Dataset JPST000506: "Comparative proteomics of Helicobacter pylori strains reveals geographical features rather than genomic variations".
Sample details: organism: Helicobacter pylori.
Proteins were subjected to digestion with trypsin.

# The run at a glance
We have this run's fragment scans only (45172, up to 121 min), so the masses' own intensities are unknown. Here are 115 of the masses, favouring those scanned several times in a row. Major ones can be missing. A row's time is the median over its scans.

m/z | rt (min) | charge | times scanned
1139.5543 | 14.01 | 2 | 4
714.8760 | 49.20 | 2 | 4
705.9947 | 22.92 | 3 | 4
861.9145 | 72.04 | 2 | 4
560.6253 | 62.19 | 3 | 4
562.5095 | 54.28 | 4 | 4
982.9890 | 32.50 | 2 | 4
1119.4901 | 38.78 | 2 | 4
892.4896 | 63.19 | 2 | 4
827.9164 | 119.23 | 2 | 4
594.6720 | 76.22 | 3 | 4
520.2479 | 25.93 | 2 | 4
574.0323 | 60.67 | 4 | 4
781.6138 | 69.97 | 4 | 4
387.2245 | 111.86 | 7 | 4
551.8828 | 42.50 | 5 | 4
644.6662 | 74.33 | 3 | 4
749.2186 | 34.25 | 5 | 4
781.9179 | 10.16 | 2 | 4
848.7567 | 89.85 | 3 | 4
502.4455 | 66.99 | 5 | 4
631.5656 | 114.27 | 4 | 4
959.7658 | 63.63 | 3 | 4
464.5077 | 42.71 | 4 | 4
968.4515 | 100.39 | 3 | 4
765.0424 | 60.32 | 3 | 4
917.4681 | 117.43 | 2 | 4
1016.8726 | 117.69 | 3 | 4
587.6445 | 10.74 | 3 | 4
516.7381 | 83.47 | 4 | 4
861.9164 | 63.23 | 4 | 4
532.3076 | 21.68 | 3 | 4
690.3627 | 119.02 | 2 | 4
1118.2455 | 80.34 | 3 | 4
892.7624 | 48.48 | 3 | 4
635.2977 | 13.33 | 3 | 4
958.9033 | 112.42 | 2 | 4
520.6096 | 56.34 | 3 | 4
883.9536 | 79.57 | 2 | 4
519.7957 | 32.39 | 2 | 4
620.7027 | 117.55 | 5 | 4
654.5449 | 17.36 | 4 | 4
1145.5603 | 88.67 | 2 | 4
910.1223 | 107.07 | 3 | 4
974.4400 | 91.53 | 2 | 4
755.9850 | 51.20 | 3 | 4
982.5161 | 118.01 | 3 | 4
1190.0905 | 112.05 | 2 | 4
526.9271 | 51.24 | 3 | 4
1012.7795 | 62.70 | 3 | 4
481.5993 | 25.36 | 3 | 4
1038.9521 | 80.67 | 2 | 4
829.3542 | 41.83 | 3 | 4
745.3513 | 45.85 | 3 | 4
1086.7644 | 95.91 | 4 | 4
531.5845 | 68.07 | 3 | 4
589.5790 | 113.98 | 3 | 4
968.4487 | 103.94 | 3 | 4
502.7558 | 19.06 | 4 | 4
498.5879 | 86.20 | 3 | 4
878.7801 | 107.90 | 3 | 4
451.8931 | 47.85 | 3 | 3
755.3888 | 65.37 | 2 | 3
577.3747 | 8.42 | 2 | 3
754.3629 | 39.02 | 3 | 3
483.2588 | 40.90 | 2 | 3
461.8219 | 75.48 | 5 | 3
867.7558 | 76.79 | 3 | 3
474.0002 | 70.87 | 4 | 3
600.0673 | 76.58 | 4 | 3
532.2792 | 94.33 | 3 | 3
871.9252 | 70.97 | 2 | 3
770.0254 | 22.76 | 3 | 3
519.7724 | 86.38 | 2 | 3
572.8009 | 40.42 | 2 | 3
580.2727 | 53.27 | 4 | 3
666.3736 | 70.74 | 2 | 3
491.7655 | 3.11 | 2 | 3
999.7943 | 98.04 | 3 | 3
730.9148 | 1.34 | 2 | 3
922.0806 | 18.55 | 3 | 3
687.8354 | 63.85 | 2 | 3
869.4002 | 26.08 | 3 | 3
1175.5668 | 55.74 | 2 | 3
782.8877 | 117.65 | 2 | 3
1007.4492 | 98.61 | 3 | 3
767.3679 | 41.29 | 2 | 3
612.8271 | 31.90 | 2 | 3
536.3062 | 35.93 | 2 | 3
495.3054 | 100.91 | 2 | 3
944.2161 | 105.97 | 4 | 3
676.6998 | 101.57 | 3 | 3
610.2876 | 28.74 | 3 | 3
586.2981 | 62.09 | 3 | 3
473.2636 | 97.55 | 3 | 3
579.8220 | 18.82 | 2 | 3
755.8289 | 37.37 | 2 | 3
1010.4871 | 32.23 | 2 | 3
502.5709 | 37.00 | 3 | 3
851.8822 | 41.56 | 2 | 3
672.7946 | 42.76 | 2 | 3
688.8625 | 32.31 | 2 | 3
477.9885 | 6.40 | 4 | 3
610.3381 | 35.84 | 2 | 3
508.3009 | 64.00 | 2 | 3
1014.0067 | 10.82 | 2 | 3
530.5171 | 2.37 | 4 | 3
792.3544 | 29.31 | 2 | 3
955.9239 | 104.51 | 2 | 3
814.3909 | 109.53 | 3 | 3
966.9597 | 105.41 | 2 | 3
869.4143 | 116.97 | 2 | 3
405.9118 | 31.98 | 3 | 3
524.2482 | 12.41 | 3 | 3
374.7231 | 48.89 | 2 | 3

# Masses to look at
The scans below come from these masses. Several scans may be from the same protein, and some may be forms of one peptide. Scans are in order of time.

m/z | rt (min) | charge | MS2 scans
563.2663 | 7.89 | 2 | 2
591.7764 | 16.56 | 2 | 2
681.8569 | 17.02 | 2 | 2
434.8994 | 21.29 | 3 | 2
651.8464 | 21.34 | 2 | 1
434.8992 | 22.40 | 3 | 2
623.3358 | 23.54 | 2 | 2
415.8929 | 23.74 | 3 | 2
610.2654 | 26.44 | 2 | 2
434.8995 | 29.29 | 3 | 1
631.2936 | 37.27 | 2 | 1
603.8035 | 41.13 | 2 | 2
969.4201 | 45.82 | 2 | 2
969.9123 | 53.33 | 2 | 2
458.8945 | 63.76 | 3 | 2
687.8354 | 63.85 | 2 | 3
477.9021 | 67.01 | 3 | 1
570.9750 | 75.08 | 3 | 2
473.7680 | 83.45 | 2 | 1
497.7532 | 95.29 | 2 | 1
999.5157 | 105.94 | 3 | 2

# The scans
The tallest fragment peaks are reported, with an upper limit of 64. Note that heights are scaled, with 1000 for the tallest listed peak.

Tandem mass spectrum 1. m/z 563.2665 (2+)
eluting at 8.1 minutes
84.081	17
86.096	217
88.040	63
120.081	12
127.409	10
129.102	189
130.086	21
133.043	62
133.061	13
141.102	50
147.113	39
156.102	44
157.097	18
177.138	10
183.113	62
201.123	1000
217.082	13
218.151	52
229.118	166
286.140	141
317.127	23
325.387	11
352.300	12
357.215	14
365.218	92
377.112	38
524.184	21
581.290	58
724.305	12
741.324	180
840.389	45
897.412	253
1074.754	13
Peak assignments:
147.113 y1
218.151 y2
365.218 y3
581.290 y5
741.324 y6
840.389 y7
897.412 y8
229.118 b2
286.140 b3
129.102 y1-H2O
130.086 y1-NH3
724.305 y6-NH3
88.040 a1
201.123 a2
157.097 GV internal
217.082 SE internal
317.127 GVC[Carbamidomethyl] internal
377.112 C[Carbamidomethyl]SE internal
524.184 C[Carbamidomethyl]SEF internal
84.081 imm. K-NH3
86.096 imm. L/I
120.081 imm. F
133.043 imm. C(cam)
Suggested sequence: DIGVC[Carbamidomethyl]SEFAK
Conf.: 99%

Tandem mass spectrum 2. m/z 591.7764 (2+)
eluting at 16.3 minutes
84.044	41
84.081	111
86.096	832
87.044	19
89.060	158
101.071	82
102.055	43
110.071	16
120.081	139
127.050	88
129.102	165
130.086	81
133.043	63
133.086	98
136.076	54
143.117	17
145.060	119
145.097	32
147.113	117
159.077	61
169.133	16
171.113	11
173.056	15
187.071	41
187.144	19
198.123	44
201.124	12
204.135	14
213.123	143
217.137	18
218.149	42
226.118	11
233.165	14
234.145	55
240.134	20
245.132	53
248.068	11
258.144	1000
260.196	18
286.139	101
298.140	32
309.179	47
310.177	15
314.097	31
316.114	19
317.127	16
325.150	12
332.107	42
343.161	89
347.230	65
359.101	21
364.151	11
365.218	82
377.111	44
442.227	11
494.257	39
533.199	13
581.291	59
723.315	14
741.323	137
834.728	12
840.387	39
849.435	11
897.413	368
Against scan 1, the neutral mass is about 57.02 Da heavier. Shared peaks include scan 1's y1, y2, y3, y5, y6, y7 and y8. Moved by the same mass: scan 1's b2 to 286.139, b3 to 343.161.
Peak assignments:
147.113 y1
218.149 y2
365.218 y3
494.257 y4
581.291 y5
741.323 y6
840.387 y7
897.413 y8
173.056 b1
286.139 b2
343.161 b3
442.227 b4
129.102 y1-H2O
130.086 y1-NH3
201.124 y2-NH3
723.315 y6-H2O
325.150 b3-H2O
145.060 a1
258.144 a2
143.117 IG-CO internal
171.113 IG internal
248.068 C[Carbamidomethyl]S internal
317.127 GVC[Carbamidomethyl] internal
359.101 C[Carbamidomethyl]SE-H2O internal
364.151 SEF internal
377.111 C[Carbamidomethyl]SE internal
84.044 imm. E-H2O
84.081 imm. K-NH3
86.096 imm. L/I
102.055 imm. E
120.081 imm. F
133.043 imm. C(cam)
Suggested sequence: [Carbamidomethyl]-DIGVC[Carbamidomethyl]SEFAK
Conf.: 70%
Could also be: D[Carbamidomethyl]IGVC[Carbamidomethyl]SEFAK (20%)
The doubt is over which residue is modified.

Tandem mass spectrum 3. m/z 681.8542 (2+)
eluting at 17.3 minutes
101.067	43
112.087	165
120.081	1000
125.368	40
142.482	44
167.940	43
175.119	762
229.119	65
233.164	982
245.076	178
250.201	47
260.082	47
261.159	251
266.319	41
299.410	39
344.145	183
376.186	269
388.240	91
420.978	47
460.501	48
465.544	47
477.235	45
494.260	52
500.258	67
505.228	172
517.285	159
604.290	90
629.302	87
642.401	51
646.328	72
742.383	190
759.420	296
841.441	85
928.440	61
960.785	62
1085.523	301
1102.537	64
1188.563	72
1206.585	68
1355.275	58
Peak assignments:
175.119 y1
388.240 y3
517.285 y4
646.328 y5
759.420 y6
494.260 y8++
1102.537 y9
261.159 b2
376.186 b3
505.228 b4
604.290 b5
500.258 y4-NH3
629.302 y5-NH3
742.383 y6-NH3
841.441 y7-NH3
1085.523 y9-NH3
233.164 a2
477.235 a4
229.119 ID internal
245.076 DE internal
344.145 DEV internal
112.087 imm. R-NH3
120.081 imm. F
Suggested sequence: FIDEVIEEGRR
Conf.: 99%

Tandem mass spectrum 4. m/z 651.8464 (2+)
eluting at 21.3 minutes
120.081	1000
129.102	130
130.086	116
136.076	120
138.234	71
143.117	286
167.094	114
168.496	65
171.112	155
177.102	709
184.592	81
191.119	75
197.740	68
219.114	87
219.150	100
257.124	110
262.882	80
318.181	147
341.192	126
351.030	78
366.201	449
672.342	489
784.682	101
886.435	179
Peak assignments:
341.192 y2
672.342 y5
886.435 y7
171.112 b2
318.181 b3
129.102 y1-H2O
130.086 y1-NH3
143.117 a2
191.119 AF-CO internal
219.114 AF internal
120.081 imm. F
136.076 imm. Y
Suggested sequence: VAFVDVPYAH[Carbamidomethyl]K
Conf.: 75%

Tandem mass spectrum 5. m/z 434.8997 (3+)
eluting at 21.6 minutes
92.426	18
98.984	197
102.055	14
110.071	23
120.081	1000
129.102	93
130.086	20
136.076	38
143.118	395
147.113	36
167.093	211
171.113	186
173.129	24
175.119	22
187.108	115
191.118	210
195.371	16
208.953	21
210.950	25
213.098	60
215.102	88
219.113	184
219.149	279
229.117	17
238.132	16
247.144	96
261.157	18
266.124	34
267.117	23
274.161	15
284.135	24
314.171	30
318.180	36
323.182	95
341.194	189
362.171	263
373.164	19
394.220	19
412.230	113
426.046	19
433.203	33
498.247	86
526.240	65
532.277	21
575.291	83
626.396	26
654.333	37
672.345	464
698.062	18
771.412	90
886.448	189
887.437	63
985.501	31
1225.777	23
Peak assignments:
147.113 y1
341.194 y2
412.230 y3
575.291 y4
672.345 y5
771.412 y6
886.448 y7
985.501 y8
171.113 b2
318.180 b3
532.277 b5
129.102 y1-H2O
130.086 y1-NH3
323.182 y2-H2O
394.220 y3-H2O
143.118 a2
187.108 VD-CO internal
191.118 AF-CO internal
215.102 VD internal
219.113 AF internal
219.149 FV-CO internal
238.132 AH[Carbamidomethyl]-CO internal
247.144 FV internal
266.124 AH[Carbamidomethyl] internal
314.171 VDV internal
362.171 FVD internal
526.240 PYAH[Carbamidomethyl] internal
110.071 imm. H
120.081 imm. F
136.076 imm. Y
Suggested sequence: VAFVDVPYAH[Carbamidomethyl]K
Conf.: 90%

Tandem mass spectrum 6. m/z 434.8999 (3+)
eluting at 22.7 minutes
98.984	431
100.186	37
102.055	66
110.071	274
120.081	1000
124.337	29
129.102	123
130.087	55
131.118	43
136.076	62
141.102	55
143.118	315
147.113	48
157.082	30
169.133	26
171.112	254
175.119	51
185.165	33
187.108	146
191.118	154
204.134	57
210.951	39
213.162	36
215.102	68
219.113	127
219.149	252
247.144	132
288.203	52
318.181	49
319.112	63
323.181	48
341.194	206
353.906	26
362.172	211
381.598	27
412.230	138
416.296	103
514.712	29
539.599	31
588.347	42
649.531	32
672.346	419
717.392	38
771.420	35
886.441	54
Same precursor as scan 5. Shared peaks include that scan's b2, b3, y1, y2, y3, y5, y6 and y7.
Peak assignments:
147.113 y1
341.194 y2
412.230 y3
672.346 y5
771.420 y6
886.441 y7
171.112 b2
318.181 b3
129.102 y1-H2O
130.087 y1-NH3
323.181 y2-H2O
143.118 a2
187.108 VD-CO internal
191.118 AF-CO internal
215.102 VD internal
219.113 AF internal
219.149 FV-CO internal
247.144 FV internal
362.172 FVD internal
110.071 imm. H
120.081 imm. F
136.076 imm. Y
Suggested sequence: VAFVDVPYAH[Carbamidomethyl]K
Conf.: 75%

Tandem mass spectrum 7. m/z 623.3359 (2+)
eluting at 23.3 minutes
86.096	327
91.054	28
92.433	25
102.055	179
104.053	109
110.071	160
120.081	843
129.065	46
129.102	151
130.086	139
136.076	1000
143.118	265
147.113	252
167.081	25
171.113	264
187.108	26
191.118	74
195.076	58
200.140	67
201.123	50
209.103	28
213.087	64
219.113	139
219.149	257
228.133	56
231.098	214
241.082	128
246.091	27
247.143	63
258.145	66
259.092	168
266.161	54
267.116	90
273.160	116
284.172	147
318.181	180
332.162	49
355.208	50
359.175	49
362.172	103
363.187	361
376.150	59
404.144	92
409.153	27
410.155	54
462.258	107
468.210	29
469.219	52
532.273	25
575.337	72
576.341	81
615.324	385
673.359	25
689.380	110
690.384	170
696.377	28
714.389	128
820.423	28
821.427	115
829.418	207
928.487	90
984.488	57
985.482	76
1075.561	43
Relative to scan 5, this peptide measures about 57.02 Da lighter. Shared peaks include scan 5's b2, b3, b5 and y1. Shifted by that mass: scan 5's y2 to 284.172, y3 to 355.208, y5 to 615.324, y6 to 714.389, y7 to 829.418.
Peak assignments:
147.113 y1
284.172 y2
355.208 y3
615.324 y5
714.389 y6
829.418 y7
928.487 y8
1075.561 y9
171.113 b2
318.181 b3
532.273 b5
129.102 y1-H2O
130.086 y1-NH3
266.161 y2-H2O
143.118 a2
191.118 AF-CO internal
209.103 AH internal
219.113 AF internal
219.149 FV-CO internal
247.143 FV internal
332.162 PYA internal
362.172 FVD internal
469.219 PYAH internal
110.071 imm. H
120.081 imm. F
136.076 imm. Y
Suggested sequence: VAFVDVPYAHK
Conf.: 99%

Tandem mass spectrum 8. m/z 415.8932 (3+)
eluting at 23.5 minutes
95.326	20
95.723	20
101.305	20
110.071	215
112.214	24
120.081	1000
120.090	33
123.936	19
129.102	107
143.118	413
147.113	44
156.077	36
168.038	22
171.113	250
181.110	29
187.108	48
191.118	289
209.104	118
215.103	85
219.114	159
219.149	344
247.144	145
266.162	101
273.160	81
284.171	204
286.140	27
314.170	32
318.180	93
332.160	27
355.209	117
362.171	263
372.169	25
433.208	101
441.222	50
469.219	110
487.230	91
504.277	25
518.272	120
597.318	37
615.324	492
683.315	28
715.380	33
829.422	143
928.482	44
Same neutral mass as scan 7, in a different charge state and at about the same time. Recurring here: that scan's b2, b3, y1, y2, y3, y5, y7 and y8.
Peak assignments:
147.113 y1
284.171 y2
355.209 y3
518.272 y4
615.324 y5
829.422 y7
928.482 y8
171.113 b2
318.180 b3
129.102 y1-H2O
266.162 y2-H2O
143.118 a2
181.110 AH-CO internal
187.108 VD-CO internal
191.118 AF-CO internal
209.104 AH internal
215.103 VD internal
219.114 AF internal
219.149 FV-CO internal
247.144 FV internal
314.170 VDV internal
332.160 PYA internal
362.171 FVD internal
372.169 YAH internal
433.208 AFVD internal
469.219 PYAH internal
110.071 imm. H
120.081 imm. F
Suggested sequence: VAFVDVPYAHK
Conf.: 99%

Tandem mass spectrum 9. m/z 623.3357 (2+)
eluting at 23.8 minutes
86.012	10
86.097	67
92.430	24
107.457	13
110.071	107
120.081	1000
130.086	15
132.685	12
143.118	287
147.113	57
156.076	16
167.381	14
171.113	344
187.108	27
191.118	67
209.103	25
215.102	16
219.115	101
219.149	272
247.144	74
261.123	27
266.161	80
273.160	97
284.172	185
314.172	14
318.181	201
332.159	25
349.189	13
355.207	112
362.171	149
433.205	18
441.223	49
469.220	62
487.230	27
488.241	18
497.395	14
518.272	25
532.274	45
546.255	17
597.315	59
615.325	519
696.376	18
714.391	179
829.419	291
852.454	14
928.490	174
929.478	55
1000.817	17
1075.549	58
The same precursor as scan 7. The peaks in common include that scan's y1, y2, y3, y5, y6, y7, y8 and y9.
Peak assignments:
147.113 y1
284.172 y2
355.207 y3
518.272 y4
615.325 y5
714.391 y6
829.419 y7
928.490 y8
1075.549 y9
171.113 b2
318.181 b3
532.274 b5
130.086 y1-NH3
266.161 y2-H2O
349.189 y6-NH3++
143.118 a2
187.108 VD-CO internal
191.118 AF-CO internal
209.103 AH internal
215.102 VD internal
219.115 AF internal
219.149 FV-CO internal
247.144 FV internal
261.123 PY internal
314.172 VDV internal
332.159 PYA internal
362.171 FVD internal
433.205 AFVD internal
469.220 PYAH internal
110.071 imm. H
120.081 imm. F
Suggested sequence: VAFVDVPYAHK
Conf.: 99%

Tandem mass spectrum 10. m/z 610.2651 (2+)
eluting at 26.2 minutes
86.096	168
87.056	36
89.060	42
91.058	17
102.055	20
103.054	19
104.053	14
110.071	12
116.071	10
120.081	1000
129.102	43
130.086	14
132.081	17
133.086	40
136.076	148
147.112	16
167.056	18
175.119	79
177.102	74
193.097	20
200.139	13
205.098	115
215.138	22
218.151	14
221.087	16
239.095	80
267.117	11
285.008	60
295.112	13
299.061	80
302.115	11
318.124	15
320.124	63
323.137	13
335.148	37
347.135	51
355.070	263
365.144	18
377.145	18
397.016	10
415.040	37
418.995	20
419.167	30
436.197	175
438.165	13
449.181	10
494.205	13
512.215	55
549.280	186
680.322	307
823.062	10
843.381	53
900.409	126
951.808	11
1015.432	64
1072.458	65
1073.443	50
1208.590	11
Peak assignments:
175.119 y1
335.148 y2
436.197 y3
549.280 y4
680.322 y5
843.381 y6
900.409 y7
1015.432 y8
1072.458 y9
205.098 b2
320.124 b3
377.145 b4
318.124 y2-NH3
419.167 y3-NH3
302.115 b3-H2O
177.102 a2
215.138 IT internal
267.117 YM-CO internal
295.112 YM internal
86.096 imm. L/I
104.053 imm. M
120.081 imm. F
136.076 imm. Y
Suggested sequence: FGDGYMITC[Carbamidomethyl]R
Conf.: 99%

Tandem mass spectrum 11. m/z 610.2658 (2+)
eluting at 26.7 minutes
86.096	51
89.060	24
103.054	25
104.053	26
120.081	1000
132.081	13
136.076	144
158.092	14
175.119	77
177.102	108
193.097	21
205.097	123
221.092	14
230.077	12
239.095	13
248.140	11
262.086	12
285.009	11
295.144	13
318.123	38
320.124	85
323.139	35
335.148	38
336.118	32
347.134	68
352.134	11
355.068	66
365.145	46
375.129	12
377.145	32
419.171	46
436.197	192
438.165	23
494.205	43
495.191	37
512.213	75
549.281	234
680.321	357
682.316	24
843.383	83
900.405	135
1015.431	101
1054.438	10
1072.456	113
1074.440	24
Same precursor as scan 10. Recurring here: that scan's y2, y3, y4, y5, y6, y7, y8 and y9.
Peak assignments:
175.119 y1
335.148 y2
436.197 y3
549.281 y4
680.321 y5
843.383 y6
900.405 y7
1015.431 y8
1072.456 y9
205.097 b2
320.124 b3
377.145 b4
158.092 y1-NH3
318.123 y2-NH3
419.171 y3-NH3
1054.438 y9-H2O
177.102 a2
193.097 GY-CO internal
221.092 GY internal
230.077 GDG internal
262.086 TC[Carbamidomethyl] internal
336.118 DGY internal
352.134 GYM internal
86.096 imm. L/I
104.053 imm. M
120.081 imm. F
136.076 imm. Y
Suggested sequence: FGDGYMITC[Carbamidomethyl]R
Conf.: 99%

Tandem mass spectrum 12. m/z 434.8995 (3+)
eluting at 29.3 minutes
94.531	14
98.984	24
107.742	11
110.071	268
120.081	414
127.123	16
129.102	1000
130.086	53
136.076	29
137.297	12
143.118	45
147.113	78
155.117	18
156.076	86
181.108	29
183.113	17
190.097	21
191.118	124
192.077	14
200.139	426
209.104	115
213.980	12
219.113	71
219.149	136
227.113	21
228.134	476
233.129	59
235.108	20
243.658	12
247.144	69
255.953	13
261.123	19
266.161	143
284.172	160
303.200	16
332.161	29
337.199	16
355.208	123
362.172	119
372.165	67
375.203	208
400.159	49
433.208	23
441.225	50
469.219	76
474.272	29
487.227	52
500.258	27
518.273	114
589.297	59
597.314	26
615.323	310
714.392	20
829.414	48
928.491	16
Against scan 8, this peptide measures about 57.02 Da heavier. Recurring here: that scan's y1, y2, y3, y4, y5, y7 and y8. Shifted by that mass: scan 8's b2 to 228.134, b3 to 375.203.
Peak assignments:
147.113 y1
284.172 y2
355.208 y3
518.273 y4
615.323 y5
714.392 y6
829.414 y7
928.491 y8
228.134 b2
375.203 b3
474.272 b4
589.297 b5
130.086 y1-NH3
266.161 y2-H2O
337.199 y3-H2O
500.258 y4-H2O
129.102 a1
200.139 a2
181.108 AH-CO internal
191.118 AF-CO internal
209.104 AH internal
219.113 AF internal
219.149 FV-CO internal
233.129 PY-CO internal
235.108 YA internal
247.144 FV internal
261.123 PY internal
332.161 PYA internal
362.172 FVD internal
372.165 YAH internal
433.208 AFVD internal
469.219 PYAH internal
110.071 imm. H
120.081 imm. F
136.076 imm. Y
Suggested sequence: [Carbamidomethyl]-VAFVDVPYAHK
Conf.: 75%

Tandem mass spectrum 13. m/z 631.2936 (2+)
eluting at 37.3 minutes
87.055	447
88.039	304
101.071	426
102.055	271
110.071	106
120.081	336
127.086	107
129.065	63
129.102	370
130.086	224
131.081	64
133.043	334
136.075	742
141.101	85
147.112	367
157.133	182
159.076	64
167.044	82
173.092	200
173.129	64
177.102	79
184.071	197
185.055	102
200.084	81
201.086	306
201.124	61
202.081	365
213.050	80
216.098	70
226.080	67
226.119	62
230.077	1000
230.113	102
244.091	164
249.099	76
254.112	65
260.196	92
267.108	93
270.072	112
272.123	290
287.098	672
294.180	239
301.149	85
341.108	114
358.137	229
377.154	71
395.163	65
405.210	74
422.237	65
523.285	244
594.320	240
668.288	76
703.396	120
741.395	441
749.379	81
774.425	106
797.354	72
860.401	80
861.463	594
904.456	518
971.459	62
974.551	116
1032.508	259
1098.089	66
Peak assignments:
147.112 y1
294.180 y2
422.237 y3
523.285 y4
594.320 y5
741.395 y6
904.456 y7
1032.508 y9
230.077 b2
287.098 b3
358.137 b4
129.102 y1-H2O
130.086 y1-NH3
405.210 y3-NH3
213.050 b2-NH3
270.072 b3-NH3
341.108 b4-NH3
87.055 a1
202.081 a2
129.065 GA internal
173.092 AT internal
230.113 TQ internal
244.091 DGA internal
301.149 ATQ internal
88.039 imm. D
101.071 imm. Q
120.081 imm. F
136.075 imm. Y
Suggested sequence: NDGAYFATQFK
Conf.: 99%

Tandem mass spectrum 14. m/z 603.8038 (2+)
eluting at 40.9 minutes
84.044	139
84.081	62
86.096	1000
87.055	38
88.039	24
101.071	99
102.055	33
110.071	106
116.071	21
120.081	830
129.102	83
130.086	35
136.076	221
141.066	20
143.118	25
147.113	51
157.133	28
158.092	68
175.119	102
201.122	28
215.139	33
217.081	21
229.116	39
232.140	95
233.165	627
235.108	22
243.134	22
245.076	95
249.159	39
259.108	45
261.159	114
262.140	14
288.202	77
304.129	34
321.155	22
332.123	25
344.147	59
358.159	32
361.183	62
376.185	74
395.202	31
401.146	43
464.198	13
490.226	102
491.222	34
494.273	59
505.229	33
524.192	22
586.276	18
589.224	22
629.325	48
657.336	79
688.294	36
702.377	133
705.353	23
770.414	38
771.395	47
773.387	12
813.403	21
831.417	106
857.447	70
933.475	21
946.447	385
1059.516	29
Relative to scan 3, the neutral mass is about 156.10 Da lighter. The peaks in common include that scan's b2, b3, b4 and y1. Shifted by that mass: scan 3's y3 to 232.140 (y2 here), y4 to 361.183 (y3 here), y5 to 490.226 (y4 here), y9 to 946.447 (y8 here).
Peak assignments:
175.119 y1
232.140 y2
361.183 y3
490.226 y4
702.377 y6
831.417 y7
946.447 y8
261.159 b2
376.185 b3
505.229 b4
158.092 y1-NH3
813.403 y7-H2O
233.165 a2
201.122 ID-CO internal
215.139 IE-CO internal
217.081 DE-CO internal
229.116 ID internal
243.134 IE internal
245.076 DE internal
344.147 DEV internal
358.159 IDE internal
84.044 imm. E-H2O
86.096 imm. L/I
88.039 imm. D
102.055 imm. E
120.081 imm. F
Suggested sequence: FIDEVIEEGR
Conf.: 99%

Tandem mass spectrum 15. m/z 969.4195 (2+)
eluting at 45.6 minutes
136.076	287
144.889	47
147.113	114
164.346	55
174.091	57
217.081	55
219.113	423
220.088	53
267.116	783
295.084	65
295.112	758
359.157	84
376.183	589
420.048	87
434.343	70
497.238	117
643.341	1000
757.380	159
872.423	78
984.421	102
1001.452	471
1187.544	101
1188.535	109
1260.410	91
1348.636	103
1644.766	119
Peak assignments:
147.113 y1
376.183 y3
643.341 y6
757.380 y7
872.423 y8
1001.452 y9
1187.544 y10
295.112 b2
359.157 y3-NH3
984.421 y9-NH3
267.116 a2
497.238 PGIND internal
136.076 imm. Y
Suggested sequence: YMVENNWEDNPGINDK
Conf.: 99%

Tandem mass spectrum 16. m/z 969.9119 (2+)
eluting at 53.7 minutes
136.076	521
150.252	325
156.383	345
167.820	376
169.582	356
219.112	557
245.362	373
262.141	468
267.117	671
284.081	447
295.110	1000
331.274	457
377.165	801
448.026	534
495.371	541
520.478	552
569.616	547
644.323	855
Peak assignments:
262.141 y2
295.110 b2
267.117 a2
136.076 imm. Y
Suggested sequence: YMVENDWEDNPGINDK
Conf.: 60%

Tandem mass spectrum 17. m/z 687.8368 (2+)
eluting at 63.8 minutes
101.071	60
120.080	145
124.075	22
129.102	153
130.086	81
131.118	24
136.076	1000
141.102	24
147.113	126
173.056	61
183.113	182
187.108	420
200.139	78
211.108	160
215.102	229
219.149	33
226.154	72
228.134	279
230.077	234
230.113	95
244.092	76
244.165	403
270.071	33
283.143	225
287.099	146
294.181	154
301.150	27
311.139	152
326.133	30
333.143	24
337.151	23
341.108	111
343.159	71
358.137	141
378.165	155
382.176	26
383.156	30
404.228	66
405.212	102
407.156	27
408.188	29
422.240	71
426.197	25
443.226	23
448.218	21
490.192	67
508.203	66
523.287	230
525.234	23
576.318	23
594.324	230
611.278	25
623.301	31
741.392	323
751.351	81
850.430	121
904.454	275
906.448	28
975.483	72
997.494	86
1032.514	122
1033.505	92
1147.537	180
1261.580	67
Relative to scan 13, this peptide measures about 113.09 Da heavier. Recurring here: that scan's y1, y2, y3, y4, y5, y6, y7 and y9. Shifted by that mass: that scan's b2 to 343.159 (b3 here).
Peak assignments:
147.113 y1
294.181 y2
422.240 y3
523.287 y4
594.324 y5
741.392 y6
904.454 y7
1032.514 y9
1147.537 y10
1261.580 y11
228.134 b2
343.159 b3
129.102 y1-H2O
130.086 y1-NH3
404.228 y3-H2O
405.212 y3-NH3
576.318 y5-H2O
211.108 b2-NH3
326.133 b3-NH3
382.176 b4-H2O
383.156 b4-NH3
200.139 a2
173.056 DG internal
230.077 ND internal
230.113 TQ internal
244.092 DGA internal
283.143 YF-CO internal
287.099 NDG internal
301.150 ATQ internal
311.139 YF internal
358.137 NDGA internal
407.156 DGAY internal
448.218 FATQ internal
101.071 imm. Q
120.080 imm. F
136.076 imm. Y
Suggested sequence: INDGAYFATQFK
Conf.: 99%

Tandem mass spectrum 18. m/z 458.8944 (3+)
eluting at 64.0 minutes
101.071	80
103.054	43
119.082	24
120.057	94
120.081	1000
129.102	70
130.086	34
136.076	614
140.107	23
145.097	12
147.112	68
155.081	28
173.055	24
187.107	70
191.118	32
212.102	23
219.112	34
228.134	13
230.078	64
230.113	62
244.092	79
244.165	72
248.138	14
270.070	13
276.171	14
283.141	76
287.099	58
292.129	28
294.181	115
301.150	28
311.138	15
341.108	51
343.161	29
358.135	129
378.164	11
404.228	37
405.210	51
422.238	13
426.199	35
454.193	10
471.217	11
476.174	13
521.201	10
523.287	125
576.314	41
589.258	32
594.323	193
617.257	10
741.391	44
Same neutral mass as scan 17, in a different charge state and at about the same time. The peaks in common include that scan's b2, b3, y1, y2, y3, y4, y5 and y6.
Peak assignments:
147.112 y1
294.181 y2
422.238 y3
523.287 y4
594.323 y5
741.391 y6
228.134 b2
343.161 b3
471.217 b5
129.102 y1-H2O
130.086 y1-NH3
276.171 y2-H2O
404.228 y3-H2O
405.210 y3-NH3
576.314 y5-H2O
454.193 b5-NH3
617.257 b6-NH3
173.055 DG internal
191.118 FA-CO internal
212.102 TQ-H2O internal
219.112 FA internal
230.078 ND internal
230.113 TQ internal
244.092 DGA internal
283.141 YF-CO internal
287.099 NDG internal
292.129 GAY internal
301.150 ATQ internal
311.138 YF internal
358.135 NDGA internal
101.071 imm. Q
120.081 imm. F
136.076 imm. Y
Suggested sequence: INDGAYFATQFK
Conf.: 99%

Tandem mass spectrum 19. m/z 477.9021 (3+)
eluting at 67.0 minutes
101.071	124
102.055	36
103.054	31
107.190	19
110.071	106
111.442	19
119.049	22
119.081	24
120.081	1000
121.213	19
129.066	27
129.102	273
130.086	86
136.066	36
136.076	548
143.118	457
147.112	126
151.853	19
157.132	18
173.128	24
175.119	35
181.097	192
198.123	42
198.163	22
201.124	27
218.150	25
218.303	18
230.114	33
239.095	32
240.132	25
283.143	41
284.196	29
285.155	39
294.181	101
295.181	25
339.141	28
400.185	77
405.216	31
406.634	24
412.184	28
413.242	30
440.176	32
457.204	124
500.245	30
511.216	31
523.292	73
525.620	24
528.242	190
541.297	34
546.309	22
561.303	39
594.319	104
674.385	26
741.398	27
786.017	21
Compared with scan 18, this peptide measures about 57.02 Da heavier. Recurring here: that scan's y1, y2, y4, y5 and y6. Shifted by that mass: that scan's b2 to 285.155, b3 to 400.185, b5 to 528.242.
Peak assignments:
147.112 y1
294.181 y2
523.292 y4
594.319 y5
741.398 y6
285.155 b2
400.185 b3
457.204 b4
528.242 b5
129.102 y1-H2O
130.086 y1-NH3
405.216 y3-NH3
440.176 b4-NH3
511.216 b5-NH3
143.118 a1
500.245 a5
129.066 GA internal
230.114 TQ internal
101.071 imm. Q
120.081 imm. F
136.076 imm. Y
Suggested sequence: [Carbamidomethyl]-INDGAYFATQFK
Conf.: 75%

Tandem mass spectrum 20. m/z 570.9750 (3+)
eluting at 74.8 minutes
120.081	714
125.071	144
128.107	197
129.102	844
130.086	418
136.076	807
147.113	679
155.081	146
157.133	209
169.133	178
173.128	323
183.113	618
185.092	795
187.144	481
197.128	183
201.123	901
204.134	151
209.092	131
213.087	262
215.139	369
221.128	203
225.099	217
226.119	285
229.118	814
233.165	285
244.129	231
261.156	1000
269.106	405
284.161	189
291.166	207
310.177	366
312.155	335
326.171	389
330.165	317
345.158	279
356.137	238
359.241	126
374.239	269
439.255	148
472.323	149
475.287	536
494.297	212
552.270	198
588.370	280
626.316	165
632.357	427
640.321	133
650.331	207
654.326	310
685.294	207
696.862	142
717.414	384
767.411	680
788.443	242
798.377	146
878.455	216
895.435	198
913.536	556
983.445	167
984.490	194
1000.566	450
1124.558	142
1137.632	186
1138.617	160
Peak assignments:
147.113 y1
261.156 y2
374.239 y3
475.287 y4
588.370 y5
717.414 y6
913.536 y8
1000.566 y9
1137.632 y10
229.118 b2
330.165 b3
798.377 b7
895.435 b8
129.102 y1-H2O
130.086 y1-NH3
244.129 y2-NH3
312.155 b3-H2O
201.123 a2
284.161 SPV internal
326.171 PVE internal
356.137 MHS internal
439.255 PVEI internal
Suggested sequence: LDTIMHSPVEITINK
Conf.: 99%
Probable co-eluting peptide: TRTQYFEGVC[Carbamidomethyl]IAIR (3+, m/z 571.96): y3 359.241, y4 472.323, y5 632.357, y7 788.443

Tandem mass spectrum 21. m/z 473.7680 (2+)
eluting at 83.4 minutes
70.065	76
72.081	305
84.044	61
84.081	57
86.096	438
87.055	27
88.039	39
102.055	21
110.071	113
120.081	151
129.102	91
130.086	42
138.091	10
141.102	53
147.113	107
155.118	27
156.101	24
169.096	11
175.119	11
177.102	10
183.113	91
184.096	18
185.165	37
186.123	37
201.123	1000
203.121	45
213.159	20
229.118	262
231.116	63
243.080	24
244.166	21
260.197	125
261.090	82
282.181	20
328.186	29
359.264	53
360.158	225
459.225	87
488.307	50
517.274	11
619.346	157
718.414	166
Peak assignments:
147.113 y1
260.197 y2
359.264 y3
488.307 y4
619.346 y5
718.414 y6
229.118 b2
328.186 b3
459.225 b4
129.102 y1-H2O
130.086 y1-NH3
88.039 a1
201.123 a2
185.165 LV-CO internal
203.121 VM-CO internal
213.159 LV internal
231.116 VM internal
243.080 ME-H2O internal
261.090 ME internal
360.158 VME internal
72.081 imm. V
84.044 imm. E-H2O
84.081 imm. K-NH3
86.096 imm. L/I
102.055 imm. E
Suggested sequence: DLVMEVIK
Conf.: 99%

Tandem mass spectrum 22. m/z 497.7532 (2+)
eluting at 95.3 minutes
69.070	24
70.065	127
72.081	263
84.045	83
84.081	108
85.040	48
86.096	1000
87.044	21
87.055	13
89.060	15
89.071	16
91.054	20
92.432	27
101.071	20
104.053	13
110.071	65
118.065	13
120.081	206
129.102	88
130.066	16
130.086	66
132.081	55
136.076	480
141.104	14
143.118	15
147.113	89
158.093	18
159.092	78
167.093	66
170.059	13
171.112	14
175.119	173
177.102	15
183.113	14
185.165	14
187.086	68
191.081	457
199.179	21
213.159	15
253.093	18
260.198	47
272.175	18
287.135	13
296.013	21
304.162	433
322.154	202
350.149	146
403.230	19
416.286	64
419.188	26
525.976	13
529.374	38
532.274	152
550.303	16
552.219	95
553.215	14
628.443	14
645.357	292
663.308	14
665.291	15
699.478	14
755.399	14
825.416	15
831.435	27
Peak assignments:
175.119 y1
304.162 y2
419.188 y3
532.274 y4
645.357 y5
831.435 y6
350.149 b2
158.093 y1-NH3
287.135 y2-NH3
322.154 a2
84.045 imm. E-H2O
86.096 imm. L/I
136.076 imm. Y
159.092 imm. W
Suggested sequence: YWILDER
Conf.: 99%
Probable co-eluting peptide: ILDHDSIAVIGVIK (3+, m/z 498.30): y1 147.113, y2 260.198, y4 416.286, y5 529.374, y6 628.443, y7 699.478

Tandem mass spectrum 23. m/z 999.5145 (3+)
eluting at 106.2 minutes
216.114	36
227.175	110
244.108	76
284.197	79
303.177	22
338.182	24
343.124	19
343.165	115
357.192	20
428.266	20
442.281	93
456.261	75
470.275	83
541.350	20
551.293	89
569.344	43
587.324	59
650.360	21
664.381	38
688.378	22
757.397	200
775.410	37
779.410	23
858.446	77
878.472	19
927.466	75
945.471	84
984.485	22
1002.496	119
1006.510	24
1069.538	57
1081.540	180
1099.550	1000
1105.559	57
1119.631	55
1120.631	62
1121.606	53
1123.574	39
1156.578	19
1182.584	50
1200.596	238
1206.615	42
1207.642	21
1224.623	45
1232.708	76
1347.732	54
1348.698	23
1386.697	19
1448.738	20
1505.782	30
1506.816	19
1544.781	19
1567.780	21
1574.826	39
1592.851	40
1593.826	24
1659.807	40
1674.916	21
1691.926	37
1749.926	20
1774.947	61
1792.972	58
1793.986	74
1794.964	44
Peak assignments: nothing assigned
Suggested sequence: unknown

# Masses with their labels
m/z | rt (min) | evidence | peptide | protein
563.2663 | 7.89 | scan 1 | DIGVC[Carbamidomethyl]SEFAK | Acetone carboxylase subunit alpha (A0A293S2I2)
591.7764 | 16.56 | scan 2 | [Carbamidomethyl]-DIGVC[Carbamidomethyl]SEFAK (site uncertain) | Acetone carboxylase subunit alpha (A0A293S2I2)
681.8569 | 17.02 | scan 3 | FIDEVIEEGRR | Acetone carboxylase subunit alpha (A0A293S2I2)
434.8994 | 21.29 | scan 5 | VAFVDVPYAH[Carbamidomethyl]K | Acetone carboxylase subunit alpha (A0A293S2I2)
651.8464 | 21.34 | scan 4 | VAFVDVPYAH[Carbamidomethyl]K (uncertain) | Acetone carboxylase subunit alpha (A0A293S2I2), if the peptide is right
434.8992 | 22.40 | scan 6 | VAFVDVPYAH[Carbamidomethyl]K (uncertain) | Acetone carboxylase subunit alpha (A0A293S2I2), if the peptide is right
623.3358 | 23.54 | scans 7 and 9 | VAFVDVPYAHK | Acetone carboxylase subunit alpha (A0A293S2I2)
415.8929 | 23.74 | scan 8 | VAFVDVPYAHK | Acetone carboxylase subunit alpha (A0A293S2I2)
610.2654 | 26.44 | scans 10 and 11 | FGDGYMITC[Carbamidomethyl]R | Acetone carboxylase subunit alpha (A0A293S2I2)
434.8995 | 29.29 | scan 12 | [Carbamidomethyl]-VAFVDVPYAHK (uncertain) | Acetone carboxylase subunit alpha (A0A293S2I2), if the peptide is right
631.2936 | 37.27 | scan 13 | NDGAYFATQFK | a variant or close relative of Acetone carboxylase subunit alpha (A0A293S2I2)
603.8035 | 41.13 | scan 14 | FIDEVIEEGR | Acetone carboxylase subunit alpha (A0A293S2I2)
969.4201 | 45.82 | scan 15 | YMVENNWEDNPGINDK | Acetone carboxylase subunit alpha (A0A293S2I2)
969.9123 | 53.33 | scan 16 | YMVENDWEDNPGINDK (uncertain) | Acetone carboxylase subunit alpha (A0A293S2I2) (or a close relative), if the peptide is right
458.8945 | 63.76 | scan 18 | INDGAYFATQFK | a variant or close relative of Acetone carboxylase subunit alpha (A0A293S2I2)
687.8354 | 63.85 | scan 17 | INDGAYFATQFK | a variant or close relative of Acetone carboxylase subunit alpha (A0A293S2I2)
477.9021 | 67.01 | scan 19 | [Carbamidomethyl]-INDGAYFATQFK (uncertain) | a variant or close relative of Acetone carboxylase subunit alpha (A0A293S2I2), if the peptide is right
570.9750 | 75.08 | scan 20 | LDTIMHSPVEITINK | Acetone carboxylase subunit alpha (A0A293S2I2)
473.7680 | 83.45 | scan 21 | DLVMEVIK | Acetone carboxylase subunit alpha (A0A293S2I2)
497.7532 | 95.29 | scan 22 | YWILDER | Acetone carboxylase subunit alpha (A0A293S2I2)
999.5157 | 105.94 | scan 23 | not assigned | -

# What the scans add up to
- Scans 1, 2, 3, 5, 7, 8, 9, 10, 11, 13, 14, 15, 17, 18, 20, 21 and 22: 11 peptides of Acetone carboxylase subunit alpha (B0X64_08135, A0A293S2I2) or of its close relatives. Scans 4, 6, 12, 16 and 19 may belong here too.